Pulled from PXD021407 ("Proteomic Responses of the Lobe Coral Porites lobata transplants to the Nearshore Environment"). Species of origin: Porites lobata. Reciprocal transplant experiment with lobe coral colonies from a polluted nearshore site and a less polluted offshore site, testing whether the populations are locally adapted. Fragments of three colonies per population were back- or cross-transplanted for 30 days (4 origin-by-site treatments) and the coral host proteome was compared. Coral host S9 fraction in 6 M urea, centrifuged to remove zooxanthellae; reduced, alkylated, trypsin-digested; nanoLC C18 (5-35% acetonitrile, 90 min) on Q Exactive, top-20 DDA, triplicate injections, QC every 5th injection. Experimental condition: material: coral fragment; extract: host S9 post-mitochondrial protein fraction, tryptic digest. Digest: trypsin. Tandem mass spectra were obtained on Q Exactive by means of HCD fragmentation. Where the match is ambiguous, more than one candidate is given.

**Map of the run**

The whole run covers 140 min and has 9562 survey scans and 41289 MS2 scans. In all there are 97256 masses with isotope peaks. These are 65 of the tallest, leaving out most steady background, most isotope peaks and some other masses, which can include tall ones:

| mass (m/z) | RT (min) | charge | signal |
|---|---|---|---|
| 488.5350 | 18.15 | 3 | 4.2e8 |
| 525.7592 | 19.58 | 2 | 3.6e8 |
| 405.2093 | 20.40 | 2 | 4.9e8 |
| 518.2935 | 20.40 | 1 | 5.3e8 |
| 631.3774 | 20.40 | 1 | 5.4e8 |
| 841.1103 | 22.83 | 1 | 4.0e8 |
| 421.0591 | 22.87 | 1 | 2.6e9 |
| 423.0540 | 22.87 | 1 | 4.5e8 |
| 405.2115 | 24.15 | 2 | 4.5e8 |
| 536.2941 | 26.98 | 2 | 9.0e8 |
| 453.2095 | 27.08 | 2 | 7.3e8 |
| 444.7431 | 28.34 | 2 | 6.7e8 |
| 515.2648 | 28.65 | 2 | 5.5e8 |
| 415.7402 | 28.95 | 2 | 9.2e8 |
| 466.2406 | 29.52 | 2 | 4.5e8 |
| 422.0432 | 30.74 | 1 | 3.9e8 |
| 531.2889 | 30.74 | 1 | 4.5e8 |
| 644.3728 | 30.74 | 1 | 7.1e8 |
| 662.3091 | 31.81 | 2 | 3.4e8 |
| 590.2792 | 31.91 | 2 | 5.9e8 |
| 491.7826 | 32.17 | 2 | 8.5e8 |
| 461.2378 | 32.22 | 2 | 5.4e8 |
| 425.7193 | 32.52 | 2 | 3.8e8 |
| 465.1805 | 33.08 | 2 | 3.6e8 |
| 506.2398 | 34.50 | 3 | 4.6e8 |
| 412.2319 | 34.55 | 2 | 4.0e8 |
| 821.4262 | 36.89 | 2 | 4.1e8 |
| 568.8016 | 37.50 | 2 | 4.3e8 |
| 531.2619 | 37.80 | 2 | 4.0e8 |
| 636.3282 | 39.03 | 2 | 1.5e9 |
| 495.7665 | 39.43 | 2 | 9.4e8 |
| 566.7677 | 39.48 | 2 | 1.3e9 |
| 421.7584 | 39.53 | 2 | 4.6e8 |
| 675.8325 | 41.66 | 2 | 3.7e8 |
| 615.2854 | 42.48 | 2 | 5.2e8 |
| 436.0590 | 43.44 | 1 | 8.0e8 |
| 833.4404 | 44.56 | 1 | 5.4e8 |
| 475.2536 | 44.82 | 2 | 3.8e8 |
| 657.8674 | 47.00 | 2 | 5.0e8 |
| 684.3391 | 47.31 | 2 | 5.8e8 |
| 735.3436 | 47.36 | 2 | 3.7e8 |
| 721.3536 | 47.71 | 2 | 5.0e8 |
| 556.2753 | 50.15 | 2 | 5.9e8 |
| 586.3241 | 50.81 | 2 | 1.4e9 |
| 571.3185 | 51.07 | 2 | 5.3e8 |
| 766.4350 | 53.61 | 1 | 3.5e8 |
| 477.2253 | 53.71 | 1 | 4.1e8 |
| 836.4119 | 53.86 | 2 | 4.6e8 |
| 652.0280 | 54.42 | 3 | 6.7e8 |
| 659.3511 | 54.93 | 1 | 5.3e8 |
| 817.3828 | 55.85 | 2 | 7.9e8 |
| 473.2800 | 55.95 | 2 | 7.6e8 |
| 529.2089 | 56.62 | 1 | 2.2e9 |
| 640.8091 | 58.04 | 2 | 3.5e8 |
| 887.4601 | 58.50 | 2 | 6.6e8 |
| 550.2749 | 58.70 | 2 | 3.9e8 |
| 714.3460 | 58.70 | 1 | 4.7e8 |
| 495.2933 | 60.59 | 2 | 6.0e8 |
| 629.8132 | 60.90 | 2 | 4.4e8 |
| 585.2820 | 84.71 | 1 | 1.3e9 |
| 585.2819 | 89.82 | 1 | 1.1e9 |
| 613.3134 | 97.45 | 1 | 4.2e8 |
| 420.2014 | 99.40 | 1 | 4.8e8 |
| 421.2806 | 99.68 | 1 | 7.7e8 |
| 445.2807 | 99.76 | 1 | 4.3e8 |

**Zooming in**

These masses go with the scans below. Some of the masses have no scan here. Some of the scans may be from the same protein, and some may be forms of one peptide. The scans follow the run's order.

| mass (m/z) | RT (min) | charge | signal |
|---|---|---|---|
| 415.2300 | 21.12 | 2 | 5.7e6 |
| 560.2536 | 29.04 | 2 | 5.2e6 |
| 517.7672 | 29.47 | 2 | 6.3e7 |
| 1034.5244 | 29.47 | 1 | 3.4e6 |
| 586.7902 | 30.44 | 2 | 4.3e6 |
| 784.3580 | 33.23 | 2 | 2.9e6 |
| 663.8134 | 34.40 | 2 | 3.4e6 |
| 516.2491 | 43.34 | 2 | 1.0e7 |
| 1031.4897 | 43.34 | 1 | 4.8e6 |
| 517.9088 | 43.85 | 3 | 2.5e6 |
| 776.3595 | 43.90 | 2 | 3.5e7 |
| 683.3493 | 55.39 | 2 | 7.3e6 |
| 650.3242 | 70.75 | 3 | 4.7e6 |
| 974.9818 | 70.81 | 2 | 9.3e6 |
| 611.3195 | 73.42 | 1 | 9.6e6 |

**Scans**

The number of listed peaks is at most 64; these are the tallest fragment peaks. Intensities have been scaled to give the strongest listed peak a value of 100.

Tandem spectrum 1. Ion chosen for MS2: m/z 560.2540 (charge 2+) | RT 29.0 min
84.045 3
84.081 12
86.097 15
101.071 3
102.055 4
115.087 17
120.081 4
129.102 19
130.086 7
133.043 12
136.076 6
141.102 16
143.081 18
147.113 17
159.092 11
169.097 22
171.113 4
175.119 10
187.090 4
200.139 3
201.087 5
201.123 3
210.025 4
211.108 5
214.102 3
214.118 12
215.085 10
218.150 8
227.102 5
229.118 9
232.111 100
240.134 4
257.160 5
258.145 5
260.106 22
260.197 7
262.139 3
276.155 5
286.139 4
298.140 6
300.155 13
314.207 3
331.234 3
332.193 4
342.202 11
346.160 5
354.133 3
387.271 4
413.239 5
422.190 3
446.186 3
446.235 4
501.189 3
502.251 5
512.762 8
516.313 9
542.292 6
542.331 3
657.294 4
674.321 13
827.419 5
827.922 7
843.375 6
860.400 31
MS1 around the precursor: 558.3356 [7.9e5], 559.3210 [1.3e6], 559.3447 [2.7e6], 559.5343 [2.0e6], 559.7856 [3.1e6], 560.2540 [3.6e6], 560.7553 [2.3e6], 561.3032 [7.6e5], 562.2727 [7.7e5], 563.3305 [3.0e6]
Peak annotations: y1 +K (147.113), y3 +GQ (332.193), y4 +N (446.235), y6 +NN (674.321), y7 +W (860.400), b2 +C[Carbamidomethyl]V (260.106), b3 +W (446.186), y1-H2O (129.102), y1-NH3 (130.086), y2-H2O (257.160), y2-NH3 (258.145), y6-NH3 (657.294), y7-NH3 (843.375), y7-NH3²⁺ (422.190), a1 (133.043), a2 (232.111), imm(Q-NH3) (84.045), imm(K-NH3) (84.081), imm(Q) (101.071), imm(W) (159.092)
Peptide call: C[Carbamidomethyl]VWNNNGQK
Certainty: 0.99

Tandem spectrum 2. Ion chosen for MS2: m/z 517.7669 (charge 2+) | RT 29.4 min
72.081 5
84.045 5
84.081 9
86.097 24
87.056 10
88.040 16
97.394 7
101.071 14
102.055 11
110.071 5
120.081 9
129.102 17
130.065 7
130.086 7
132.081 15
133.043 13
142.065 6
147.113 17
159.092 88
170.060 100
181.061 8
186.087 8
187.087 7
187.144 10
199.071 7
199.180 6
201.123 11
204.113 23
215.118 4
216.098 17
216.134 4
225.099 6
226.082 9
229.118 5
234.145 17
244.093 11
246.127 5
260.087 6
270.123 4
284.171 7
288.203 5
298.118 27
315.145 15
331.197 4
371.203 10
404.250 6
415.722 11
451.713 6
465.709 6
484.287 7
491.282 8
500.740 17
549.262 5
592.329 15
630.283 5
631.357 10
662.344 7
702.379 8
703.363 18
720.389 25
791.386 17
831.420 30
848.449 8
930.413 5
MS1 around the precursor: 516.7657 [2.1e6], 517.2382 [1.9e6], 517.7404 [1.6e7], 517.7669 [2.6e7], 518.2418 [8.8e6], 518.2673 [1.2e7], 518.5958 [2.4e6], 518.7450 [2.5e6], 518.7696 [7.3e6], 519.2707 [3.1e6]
Peak annotations: y1 +K (147.113), y2 +S (234.145), y4 +GL (404.250), y5 +S (491.282), y6 +T (592.329), y7 +Q (720.389), y8 +Q (848.449), b2 +WQ (315.145), y1-H2O (129.102), y1-NH3 (130.086), y2-H2O (216.134), y7-H2O (702.379), y7-NH3 (703.363), y8-NH3 (831.420), y8-H2O²⁺ (415.722), b2-NH3 (298.118), imm(Q-NH3) (84.045), imm(K-NH3) (84.081), imm(L/I) (86.097), imm(Q) (101.071), imm(W) (159.092)
Peptide call: WQQTSGLSK
Certainty: 0.99

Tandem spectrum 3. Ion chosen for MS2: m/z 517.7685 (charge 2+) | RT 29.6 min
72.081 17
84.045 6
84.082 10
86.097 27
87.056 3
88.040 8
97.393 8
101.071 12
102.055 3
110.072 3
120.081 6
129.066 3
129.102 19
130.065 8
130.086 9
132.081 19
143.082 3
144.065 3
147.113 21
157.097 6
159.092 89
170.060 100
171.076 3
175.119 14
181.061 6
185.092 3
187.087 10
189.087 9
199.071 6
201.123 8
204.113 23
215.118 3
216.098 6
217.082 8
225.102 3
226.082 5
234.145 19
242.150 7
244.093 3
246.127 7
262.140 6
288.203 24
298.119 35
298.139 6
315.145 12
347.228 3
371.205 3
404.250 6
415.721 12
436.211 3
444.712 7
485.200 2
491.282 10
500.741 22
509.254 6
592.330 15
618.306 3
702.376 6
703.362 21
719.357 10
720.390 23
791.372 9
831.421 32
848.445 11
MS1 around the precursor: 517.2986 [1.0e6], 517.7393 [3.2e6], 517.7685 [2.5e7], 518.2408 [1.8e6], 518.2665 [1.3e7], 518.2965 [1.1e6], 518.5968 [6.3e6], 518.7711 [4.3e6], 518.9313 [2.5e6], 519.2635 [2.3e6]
Same precursor as scan 2 and at about the same time. Shared peaks include scan 2's b2, y1, y2, y4, y5, y6, y7 and y8.
Peak annotations: y1 +K (147.113), y2 +S (234.145), y3 +L (347.228), y4 +G (404.250), y5 +S (491.282), y6 +T (592.330), y7 +Q (720.390), y8 +Q (848.445), b2 +WQ (315.145), y1-H2O (129.102), y1-NH3 (130.086), y7-H2O (702.376), y7-NH3 (703.362), y8-NH3 (831.421), y8-H2O²⁺ (415.721), b2-NH3 (298.119), precursor-NH3²⁺ (509.254), int(TS-H2O) (171.076), int(TS) (189.087), int(LS) (201.123), imm(Q-NH3) (84.045), imm(K-NH3) (84.082), imm(L/I) (86.097), imm(Q) (101.071), imm(W) (159.092)
Peptide call: WQQTSGLSK
Certainty: 0.99

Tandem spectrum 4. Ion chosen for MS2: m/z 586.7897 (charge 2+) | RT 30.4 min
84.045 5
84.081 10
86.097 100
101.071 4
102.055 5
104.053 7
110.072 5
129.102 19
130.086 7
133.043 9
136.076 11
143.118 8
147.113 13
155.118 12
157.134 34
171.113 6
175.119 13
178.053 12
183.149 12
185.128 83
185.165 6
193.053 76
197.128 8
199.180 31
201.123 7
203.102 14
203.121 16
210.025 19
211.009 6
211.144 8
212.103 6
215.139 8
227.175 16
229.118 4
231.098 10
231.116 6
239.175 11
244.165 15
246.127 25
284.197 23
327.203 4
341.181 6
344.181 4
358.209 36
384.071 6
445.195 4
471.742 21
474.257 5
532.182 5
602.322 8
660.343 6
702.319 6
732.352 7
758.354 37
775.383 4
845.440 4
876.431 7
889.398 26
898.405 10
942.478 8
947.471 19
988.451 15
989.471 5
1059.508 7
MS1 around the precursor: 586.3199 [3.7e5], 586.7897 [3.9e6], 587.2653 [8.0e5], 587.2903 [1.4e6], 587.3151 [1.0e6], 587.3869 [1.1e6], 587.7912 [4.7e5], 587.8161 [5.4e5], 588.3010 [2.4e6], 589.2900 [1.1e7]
Peak annotations: y1 +K (147.113), y3 +PN (358.209), y8²⁺ (445.195), y9 +V (988.451), b2 +IA (185.128), b3 +V (284.197), y1-H2O (129.102), y1-NH3 (130.086), y3-NH3 (341.181), a2 (157.134), int(AV-CO) (143.118), int(AV) (171.113), int(VM-CO) (203.121), int(PN) (212.103), int(VM) (231.116), imm(K-NH3) (84.081), imm(L/I) (86.097), imm(M) (104.053)
Peptide call: IAVMGNNDPNK
Certainty: 0.99

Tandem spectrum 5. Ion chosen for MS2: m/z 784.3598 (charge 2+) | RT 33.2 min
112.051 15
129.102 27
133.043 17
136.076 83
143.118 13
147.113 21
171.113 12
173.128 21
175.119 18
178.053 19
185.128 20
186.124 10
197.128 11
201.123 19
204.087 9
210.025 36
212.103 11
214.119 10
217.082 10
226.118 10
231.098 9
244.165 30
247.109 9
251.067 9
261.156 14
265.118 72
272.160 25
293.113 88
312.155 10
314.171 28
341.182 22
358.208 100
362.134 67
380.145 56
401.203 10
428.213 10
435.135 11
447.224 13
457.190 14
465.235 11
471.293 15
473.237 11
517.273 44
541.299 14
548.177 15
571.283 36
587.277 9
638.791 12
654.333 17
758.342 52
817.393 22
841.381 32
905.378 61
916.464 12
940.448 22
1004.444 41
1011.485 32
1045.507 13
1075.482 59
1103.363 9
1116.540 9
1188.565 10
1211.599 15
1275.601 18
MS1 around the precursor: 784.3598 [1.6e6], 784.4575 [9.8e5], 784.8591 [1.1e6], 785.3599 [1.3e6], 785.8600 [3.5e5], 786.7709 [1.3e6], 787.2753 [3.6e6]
Peak annotations: y1 +K (147.113), y2 +N (261.156), y3 +P (358.208), y4 +D (473.237), y5 +N (587.277), y7 +GN (758.342), y8 +M[Oxidation] (905.378), y9 +V (1004.444), y10 +A (1075.482), y11 +I (1188.565), y12 +S (1275.601), b2 +YE (293.113), b3 +S (380.145), y1-H2O (129.102), y3-NH3 (341.182), y8-CH4SO (841.381), y9-CH4SO (940.448), y10-CH4SO (1011.485), y12-CH4SO (1211.599), b3-H2O (362.134), a2 (265.118), int(AV-CO) (143.118), int(AV) (171.113), int(SI-CO) (173.128), int(IA) (185.128), int(SI) (201.123), int(PN) (212.103), int(ES) (217.082), int(VM[Oxidation]) (247.109), int(SIA) (272.160), int(ESIA) (401.203), imm(Y) (136.076)
Peptide call: YESIAVM[Oxidation]GNNDPNK
Certainty: 0.99

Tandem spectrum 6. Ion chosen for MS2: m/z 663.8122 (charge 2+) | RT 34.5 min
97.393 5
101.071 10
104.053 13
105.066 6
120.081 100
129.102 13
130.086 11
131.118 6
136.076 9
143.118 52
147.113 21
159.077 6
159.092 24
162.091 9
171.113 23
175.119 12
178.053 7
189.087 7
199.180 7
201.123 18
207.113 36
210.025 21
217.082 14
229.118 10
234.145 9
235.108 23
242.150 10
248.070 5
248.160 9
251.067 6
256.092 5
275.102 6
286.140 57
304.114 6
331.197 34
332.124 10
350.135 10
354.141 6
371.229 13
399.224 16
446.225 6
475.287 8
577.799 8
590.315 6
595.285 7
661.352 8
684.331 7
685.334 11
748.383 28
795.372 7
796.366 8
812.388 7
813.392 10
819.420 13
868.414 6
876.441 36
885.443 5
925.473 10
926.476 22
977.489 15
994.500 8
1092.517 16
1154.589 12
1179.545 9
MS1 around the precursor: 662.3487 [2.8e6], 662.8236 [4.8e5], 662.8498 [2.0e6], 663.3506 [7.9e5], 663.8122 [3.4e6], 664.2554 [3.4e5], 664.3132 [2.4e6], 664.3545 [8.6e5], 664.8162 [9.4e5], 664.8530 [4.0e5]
Peak annotations: y1 +K (147.113), y2 +T (248.160), y4 +NL (475.287), y5 +D (590.315), y6 +A (661.352), y7 +S (748.383), y8 +A (819.420), y9 +G (876.441), y10 +T (977.489), y11 +D (1092.517), y12 +S (1179.545), b2 +FS (235.108), b3 +D (350.135), y1-H2O (129.102), y1-NH3 (130.086), b3-H2O (332.124), a2 (207.113), int(SDT) (304.114), imm(F) (120.081)
Peptide call: FSDTGASADNLTK
Certainty: 0.99

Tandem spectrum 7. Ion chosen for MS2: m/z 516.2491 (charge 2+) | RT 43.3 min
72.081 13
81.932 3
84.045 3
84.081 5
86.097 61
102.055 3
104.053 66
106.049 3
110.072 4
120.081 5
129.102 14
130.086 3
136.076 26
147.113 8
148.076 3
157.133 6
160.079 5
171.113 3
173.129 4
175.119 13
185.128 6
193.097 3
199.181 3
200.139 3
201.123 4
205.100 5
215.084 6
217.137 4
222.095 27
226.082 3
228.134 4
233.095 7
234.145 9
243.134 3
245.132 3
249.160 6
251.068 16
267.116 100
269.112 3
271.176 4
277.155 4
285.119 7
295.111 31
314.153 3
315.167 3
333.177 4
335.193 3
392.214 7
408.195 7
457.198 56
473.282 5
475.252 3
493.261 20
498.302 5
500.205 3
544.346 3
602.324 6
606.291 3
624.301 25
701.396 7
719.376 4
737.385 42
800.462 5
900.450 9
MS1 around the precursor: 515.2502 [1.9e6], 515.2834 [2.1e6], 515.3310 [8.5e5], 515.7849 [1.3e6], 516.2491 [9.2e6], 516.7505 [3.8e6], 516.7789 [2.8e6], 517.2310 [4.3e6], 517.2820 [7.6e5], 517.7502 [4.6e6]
Peak annotations: y1 +K (147.113), y2 +S (234.145), y3 +T (335.193), y4 +G (392.214), y5 +T (493.261), y6 +M (624.301), y7 +L (737.385), y8 +Y (900.450), b2 +MY (295.111), b3 +L (408.195), y1-H2O (129.102), y1-NH3 (130.086), y5-H2O (475.252), y6-H2O (606.291), y7-H2O (719.376), a2 (267.116), int(MT-CO) (205.100), int(MT-H2O) (215.084), int(LM-CO) (217.137), int(MT) (233.095), int(LM) (245.132), int(YL-CO) (249.160), int(YL) (277.155), imm(K-NH3) (84.081), imm(L/I) (86.097), imm(M) (104.053), imm(Y) (136.076)
Peptide call: MYLMTGTSK
Certainty: 0.99

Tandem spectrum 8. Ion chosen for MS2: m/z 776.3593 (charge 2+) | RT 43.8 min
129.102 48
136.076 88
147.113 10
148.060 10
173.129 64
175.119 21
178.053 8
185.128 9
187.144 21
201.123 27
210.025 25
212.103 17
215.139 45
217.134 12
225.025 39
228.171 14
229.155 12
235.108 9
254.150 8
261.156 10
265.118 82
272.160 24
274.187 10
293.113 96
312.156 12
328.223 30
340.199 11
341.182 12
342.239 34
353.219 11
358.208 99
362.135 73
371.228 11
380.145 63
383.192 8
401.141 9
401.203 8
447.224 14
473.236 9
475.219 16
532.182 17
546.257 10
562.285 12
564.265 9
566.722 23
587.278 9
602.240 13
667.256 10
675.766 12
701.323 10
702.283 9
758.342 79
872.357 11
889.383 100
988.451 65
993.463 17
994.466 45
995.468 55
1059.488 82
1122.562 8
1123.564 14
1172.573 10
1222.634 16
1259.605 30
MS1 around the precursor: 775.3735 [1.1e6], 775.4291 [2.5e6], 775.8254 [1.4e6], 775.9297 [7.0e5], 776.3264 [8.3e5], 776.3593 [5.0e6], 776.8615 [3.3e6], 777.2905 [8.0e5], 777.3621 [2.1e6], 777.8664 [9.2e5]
Relative to scan 5, this peptide measures about 16.00 Da lighter. Recurring here: that scan's b2, b3, y1, y2, y3, y4, y5 and y7. Moved by the same mass: that scan's y8 to 889.383, y9 to 988.451, y10 to 1059.488, y11 to 1172.573, y12 to 1259.605.
Peak annotations: y1 +K (147.113), y2 +N (261.156), y3 +P (358.208), y4 +D (473.236), y5 +N (587.278), y6 +N (701.323), y7 +G (758.342), y8 +M (889.383), y9 +V (988.451), y10 +A (1059.488), y11 +I (1172.573), y12 +S (1259.605), b2 +YE (293.113), b3 +S (380.145), b5 +IA (564.265), y1-H2O (129.102), y3-H2O (340.199), y3-NH3 (341.182), y8-NH3 (872.357), b3-H2O (362.135), b4-H2O (475.219), b5-H2O (546.257), a2 (265.118), int(SI-CO) (173.129), int(IA) (185.128), int(SI) (201.123), int(PN) (212.103), int(SIA-H2O) (254.150), int(SIA) (272.160), int(SIAV) (371.228), int(GNND) (401.141), int(ESIA) (401.203), imm(Y) (136.076)
Peptide call: YESIAVMGNNDPNK
Certainty: 0.99

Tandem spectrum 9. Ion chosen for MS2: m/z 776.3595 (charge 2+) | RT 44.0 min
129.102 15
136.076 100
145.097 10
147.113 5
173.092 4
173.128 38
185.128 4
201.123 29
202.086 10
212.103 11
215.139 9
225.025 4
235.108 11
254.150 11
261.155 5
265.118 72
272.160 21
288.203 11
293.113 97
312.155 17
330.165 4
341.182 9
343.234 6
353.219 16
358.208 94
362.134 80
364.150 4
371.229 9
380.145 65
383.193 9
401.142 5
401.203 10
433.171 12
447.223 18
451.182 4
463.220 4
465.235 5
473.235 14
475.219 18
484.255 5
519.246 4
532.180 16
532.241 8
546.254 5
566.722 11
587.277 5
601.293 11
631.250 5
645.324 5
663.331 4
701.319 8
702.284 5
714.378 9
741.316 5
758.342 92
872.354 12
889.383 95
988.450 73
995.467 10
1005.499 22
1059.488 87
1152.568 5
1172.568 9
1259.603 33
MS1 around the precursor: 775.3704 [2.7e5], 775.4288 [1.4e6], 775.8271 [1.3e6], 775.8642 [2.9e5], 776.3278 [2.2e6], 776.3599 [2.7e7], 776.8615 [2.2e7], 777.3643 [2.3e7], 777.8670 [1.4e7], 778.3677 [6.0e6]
Same precursor as scan 8 and at about the same time. The peaks in common include that scan's y5, y6, y7, y8, y9, y10, y11 and y12.
Peak annotations: y1 +K (147.113), y2 +N (261.155), y3 +P (358.208), y4 +D (473.235), y5 +N (587.277), y6 +N (701.319), y7 +G (758.342), y8 +M (889.383), y9 +V (988.450), y10 +A (1059.488), y11 +I (1172.568), y12 +S (1259.603), b2 +YE (293.113), b3 +S (380.145), b6 +IAV (663.331), y1-H2O (129.102), y3-NH3 (341.182), y7-NH3 (741.316), y8-NH3 (872.354), b3-H2O (362.134), b4-H2O (475.219), b5-H2O (546.254), b6-H2O (645.324), a2 (265.118), int(SI-CO) (173.128), int(IA) (185.128), int(SI) (201.123), int(PN) (212.103), int(SIA-H2O) (254.150), int(SIA) (272.160), int(ESI-H2O) (312.155), int(ESI) (330.165), int(SIAV) (371.229), int(GNND) (401.142), int(ESIA) (401.203), imm(Y) (136.076)
Peptide call: YESIAVMGNNDPNK
Certainty: 0.99

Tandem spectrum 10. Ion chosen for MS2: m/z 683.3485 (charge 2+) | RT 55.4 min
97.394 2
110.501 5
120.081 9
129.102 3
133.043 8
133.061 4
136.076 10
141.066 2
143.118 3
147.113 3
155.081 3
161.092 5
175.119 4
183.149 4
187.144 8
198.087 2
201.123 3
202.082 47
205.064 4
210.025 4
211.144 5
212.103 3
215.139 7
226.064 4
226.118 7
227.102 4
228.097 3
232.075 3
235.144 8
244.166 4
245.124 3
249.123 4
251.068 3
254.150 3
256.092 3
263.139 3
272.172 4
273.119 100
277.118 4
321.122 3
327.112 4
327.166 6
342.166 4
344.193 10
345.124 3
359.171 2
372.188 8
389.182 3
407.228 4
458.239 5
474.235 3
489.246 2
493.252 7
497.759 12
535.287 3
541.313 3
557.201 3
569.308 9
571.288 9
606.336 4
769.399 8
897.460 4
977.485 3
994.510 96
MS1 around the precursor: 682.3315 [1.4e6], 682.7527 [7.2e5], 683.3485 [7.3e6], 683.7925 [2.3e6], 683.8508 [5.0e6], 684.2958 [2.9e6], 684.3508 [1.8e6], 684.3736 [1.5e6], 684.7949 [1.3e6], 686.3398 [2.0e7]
Peak annotations: y1 +R (175.119), y4 +GFN (493.252), y5 +L (606.336), y6 +Y (769.399), y7 +Q (897.460), y8 +P (994.510), y8²⁺ (497.759), b2 +SN (202.082), b3 +A (273.119), b4 +V (372.188), y8-NH3 (977.485), y8-NH3²⁺ (489.246), b3-NH3 (256.092), a3 (245.124), a4 (344.193), int(PQ) (226.118), int(PQY) (389.182), imm(F) (120.081), imm(Y) (136.076)
Peptide call: SNAVPQYLGFNR
Certainty: 0.99

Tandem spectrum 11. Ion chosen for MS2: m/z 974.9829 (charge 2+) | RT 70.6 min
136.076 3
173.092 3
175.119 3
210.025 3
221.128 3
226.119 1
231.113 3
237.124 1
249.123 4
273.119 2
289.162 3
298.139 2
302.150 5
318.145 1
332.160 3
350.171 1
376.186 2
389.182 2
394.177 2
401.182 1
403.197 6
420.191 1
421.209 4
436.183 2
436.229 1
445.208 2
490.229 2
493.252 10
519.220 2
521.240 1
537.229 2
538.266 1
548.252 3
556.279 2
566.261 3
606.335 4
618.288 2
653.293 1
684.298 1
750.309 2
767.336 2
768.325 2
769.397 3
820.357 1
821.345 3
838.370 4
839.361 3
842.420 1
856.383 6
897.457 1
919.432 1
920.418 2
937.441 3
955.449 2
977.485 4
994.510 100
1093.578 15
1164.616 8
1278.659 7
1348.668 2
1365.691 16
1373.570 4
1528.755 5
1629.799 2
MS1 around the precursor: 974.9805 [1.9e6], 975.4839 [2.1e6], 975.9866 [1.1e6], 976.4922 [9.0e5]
Against scan 10, the neutral mass is about 583.27 Da heavier. Shared peaks include scan 10's y1, y4, y5, y6, y7 and y8. Shifted by that mass: scan 10's b3 to 856.383 (b8 here), b4 to 955.449 (b9 here).
Peak annotations: y1 +R (175.119), y2 +N (289.162), y3 +F (436.229), y4 +G (493.252), y5 +L (606.335), y6 +Y (769.397), y7 +Q (897.457), y8 +P (994.510), y9 +V (1093.578), y10 +A (1164.616), y11 +N (1278.659), y12 +S (1365.691), y13 +Y (1528.755), y14 +T (1629.799), b2 +AT (173.092), b4 +FT (421.209), b8 (856.383), b9 +V (955.449), y8-NH3 (977.485), y12-NH3 (1348.668), b3-H2O (302.150), b4-H2O (403.197), b5-H2O (566.261), b6-H2O (653.293), b7-H2O (767.336), b7-NH3 (768.325), b8-H2O (838.370), b8-NH3 (839.361), b9-H2O (937.441), int(TF-CO) (221.128), int(PQ) (226.119), int(TF-H2O) (231.113), int(TF) (249.123), int(SNA) (273.119), int(TFT-H2O) (332.160), int(TFT) (350.171), int(PQY) (389.182), int(YSNA) (436.183), imm(Y) (136.076)
Peptide call: ATFTYSNAVPQYLGFNR
Certainty: 0.99

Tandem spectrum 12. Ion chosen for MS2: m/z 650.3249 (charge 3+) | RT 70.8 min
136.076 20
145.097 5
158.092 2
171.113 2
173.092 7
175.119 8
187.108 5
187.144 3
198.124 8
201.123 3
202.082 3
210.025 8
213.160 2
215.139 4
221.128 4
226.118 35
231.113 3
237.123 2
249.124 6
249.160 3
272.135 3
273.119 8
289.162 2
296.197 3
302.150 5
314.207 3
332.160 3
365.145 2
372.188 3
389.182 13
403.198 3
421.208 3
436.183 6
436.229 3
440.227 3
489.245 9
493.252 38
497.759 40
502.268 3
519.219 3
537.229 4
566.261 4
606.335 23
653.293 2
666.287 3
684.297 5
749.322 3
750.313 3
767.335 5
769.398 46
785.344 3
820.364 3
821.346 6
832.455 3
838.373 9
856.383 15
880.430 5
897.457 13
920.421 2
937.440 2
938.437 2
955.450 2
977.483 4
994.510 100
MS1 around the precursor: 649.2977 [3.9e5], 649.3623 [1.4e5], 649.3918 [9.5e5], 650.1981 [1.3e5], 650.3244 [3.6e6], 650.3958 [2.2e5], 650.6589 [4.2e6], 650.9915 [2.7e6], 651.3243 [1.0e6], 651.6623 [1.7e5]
The same neutral mass as scan 11, at another charge and at about the same time. Shared peaks include that scan's y1, y2, y3, y4, y5, y6, y7 and y8.
Peak annotations: y1 +R (175.119), y2 +N (289.162), y3 +F (436.229), y4 +G (493.252), y5 +L (606.335), y6 +Y (769.398), y7 +Q (897.457), y8 +P (994.510), y8²⁺ (497.759), b2 +AT (173.092), b4 +FT (421.208), b7 +YSN (785.344), b8 +A (856.383), b9 +V (955.450), y1-NH3 (158.092), y2-NH3 (272.135), y7-NH3 (880.430), y8-NH3 (977.483), y8-NH3²⁺ (489.245), b3-H2O (302.150), b4-H2O (403.198), b5-H2O (566.261), b6-H2O (653.293), b7-H2O (767.335), b8-H2O (838.373), b9-H2O (937.440), a2 (145.097), int(AV) (171.113), int(PQ-CO) (198.124), int(SN) (202.082), int(TF-CO) (221.128), int(PQ) (226.118), int(TF-H2O) (231.113), int(TF) (249.124), int(SNA) (273.119), int(YSN) (365.145), int(SNAV) (372.188), int(PQY) (389.182), int(YSNA) (436.183), int(PQYL) (502.268), imm(Y) (136.076), b9-H2O isotope (938.437)
Peptide call: ATFTYSNAVPQYLGFNR
Certainty: 0.99

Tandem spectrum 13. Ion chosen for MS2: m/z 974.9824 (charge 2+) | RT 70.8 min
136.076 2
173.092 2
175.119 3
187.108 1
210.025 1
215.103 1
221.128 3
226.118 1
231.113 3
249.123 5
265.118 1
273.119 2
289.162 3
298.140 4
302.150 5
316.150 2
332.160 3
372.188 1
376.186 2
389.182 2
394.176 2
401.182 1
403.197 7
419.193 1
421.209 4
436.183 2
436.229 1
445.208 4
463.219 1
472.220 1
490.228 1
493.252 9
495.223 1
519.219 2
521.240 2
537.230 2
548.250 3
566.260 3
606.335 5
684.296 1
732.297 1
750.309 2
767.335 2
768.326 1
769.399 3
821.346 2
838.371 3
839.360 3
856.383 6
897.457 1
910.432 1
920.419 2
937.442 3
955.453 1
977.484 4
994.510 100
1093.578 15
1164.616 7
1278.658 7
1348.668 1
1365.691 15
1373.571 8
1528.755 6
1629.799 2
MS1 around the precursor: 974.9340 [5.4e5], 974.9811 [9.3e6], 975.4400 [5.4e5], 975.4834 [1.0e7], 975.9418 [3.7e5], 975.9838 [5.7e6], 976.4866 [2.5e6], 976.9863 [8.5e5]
Same precursor as scan 11 and at about the same time. Shared peaks include that scan's y7, y8, y9, y10, y11, y12, y13 and y14.
Peak annotations: y1 +R (175.119), y2 +N (289.162), y3 +F (436.229), y4 +G (493.252), y5 +L (606.335), y6 +Y (769.399), y7 +Q (897.457), y8 +P (994.510), y9 +V (1093.578), y10 +A (1164.616), y11 +N (1278.658), y12 +S (1365.691), y13 +Y (1528.755), y14 +T (1629.799), b2 +AT (173.092), b4 +FT (421.209), b8 (856.383), b9 +V (955.453), y8-NH3 (977.484), y12-NH3 (1348.668), b3-H2O (302.150), b4-H2O (403.197), b5-H2O (566.260), b7-H2O (767.335), b7-NH3 (768.326), b8-H2O (838.371), b8-NH3 (839.360), b9-H2O (937.442), int(TF-CO) (221.128), int(PQ) (226.118), int(TF-H2O) (231.113), int(TF) (249.123), int(TY) (265.118), int(SNA) (273.119), int(SNAV) (372.188), int(PQY) (389.182), int(YSNA) (436.183), imm(Y) (136.076)
Peptide call: ATFTYSNAVPQYLGFNR
Certainty: 0.99

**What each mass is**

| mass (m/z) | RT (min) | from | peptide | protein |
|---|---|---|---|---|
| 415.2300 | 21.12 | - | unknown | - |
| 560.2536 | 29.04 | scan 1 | C[Carbamidomethyl]VWNNNGQK | Uncharacterized protein (A0ABN8PA30) |
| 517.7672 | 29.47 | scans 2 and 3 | WQQTSGLSK | Uncharacterized protein (A0ABN8PA30) |
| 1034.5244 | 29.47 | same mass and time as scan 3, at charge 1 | WQQTSGLSK | Uncharacterized protein (A0ABN8PA30) |
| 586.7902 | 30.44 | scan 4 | IAVMGNNDPNK | Uncharacterized protein (A0ABN8PA30) |
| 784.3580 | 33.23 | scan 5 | YESIAVM[Oxidation]GNNDPNK | Uncharacterized protein (A0ABN8PA30) |
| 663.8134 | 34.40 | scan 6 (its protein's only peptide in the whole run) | FSDTGASADNLTK | Vesicle-associated membrane protein 7 (A0ABN8NZC5) (rests on one peptide) |
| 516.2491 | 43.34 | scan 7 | MYLMTGTSK | Uncharacterized protein (A0ABN8PA30) |
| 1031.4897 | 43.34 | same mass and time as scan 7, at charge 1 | MYLMTGTSK | Uncharacterized protein (A0ABN8PA30) |
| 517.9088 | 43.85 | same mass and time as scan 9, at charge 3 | YESIAVMGNNDPNK | Uncharacterized protein (A0ABN8PA30) |
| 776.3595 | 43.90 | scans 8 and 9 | YESIAVMGNNDPNK | Uncharacterized protein (A0ABN8PA30) |
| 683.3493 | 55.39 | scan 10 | SNAVPQYLGFNR | Uncharacterized protein (A0ABN8PA30) |
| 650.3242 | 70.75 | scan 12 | ATFTYSNAVPQYLGFNR | Uncharacterized protein (A0ABN8PA30) |
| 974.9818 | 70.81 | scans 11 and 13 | ATFTYSNAVPQYLGFNR | Uncharacterized protein (A0ABN8PA30) |
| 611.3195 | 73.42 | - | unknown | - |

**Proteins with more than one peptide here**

- Scans 1, 2, 3, 4, 5, 7, 8, 9, 10, 11, 12 and 13: 7 peptides of Uncharacterized protein (PLOB_00040615, A0ABN8PA30). These scans cover residues 116-124, 158-174, 202-210 and 248-270 of its 313 residues.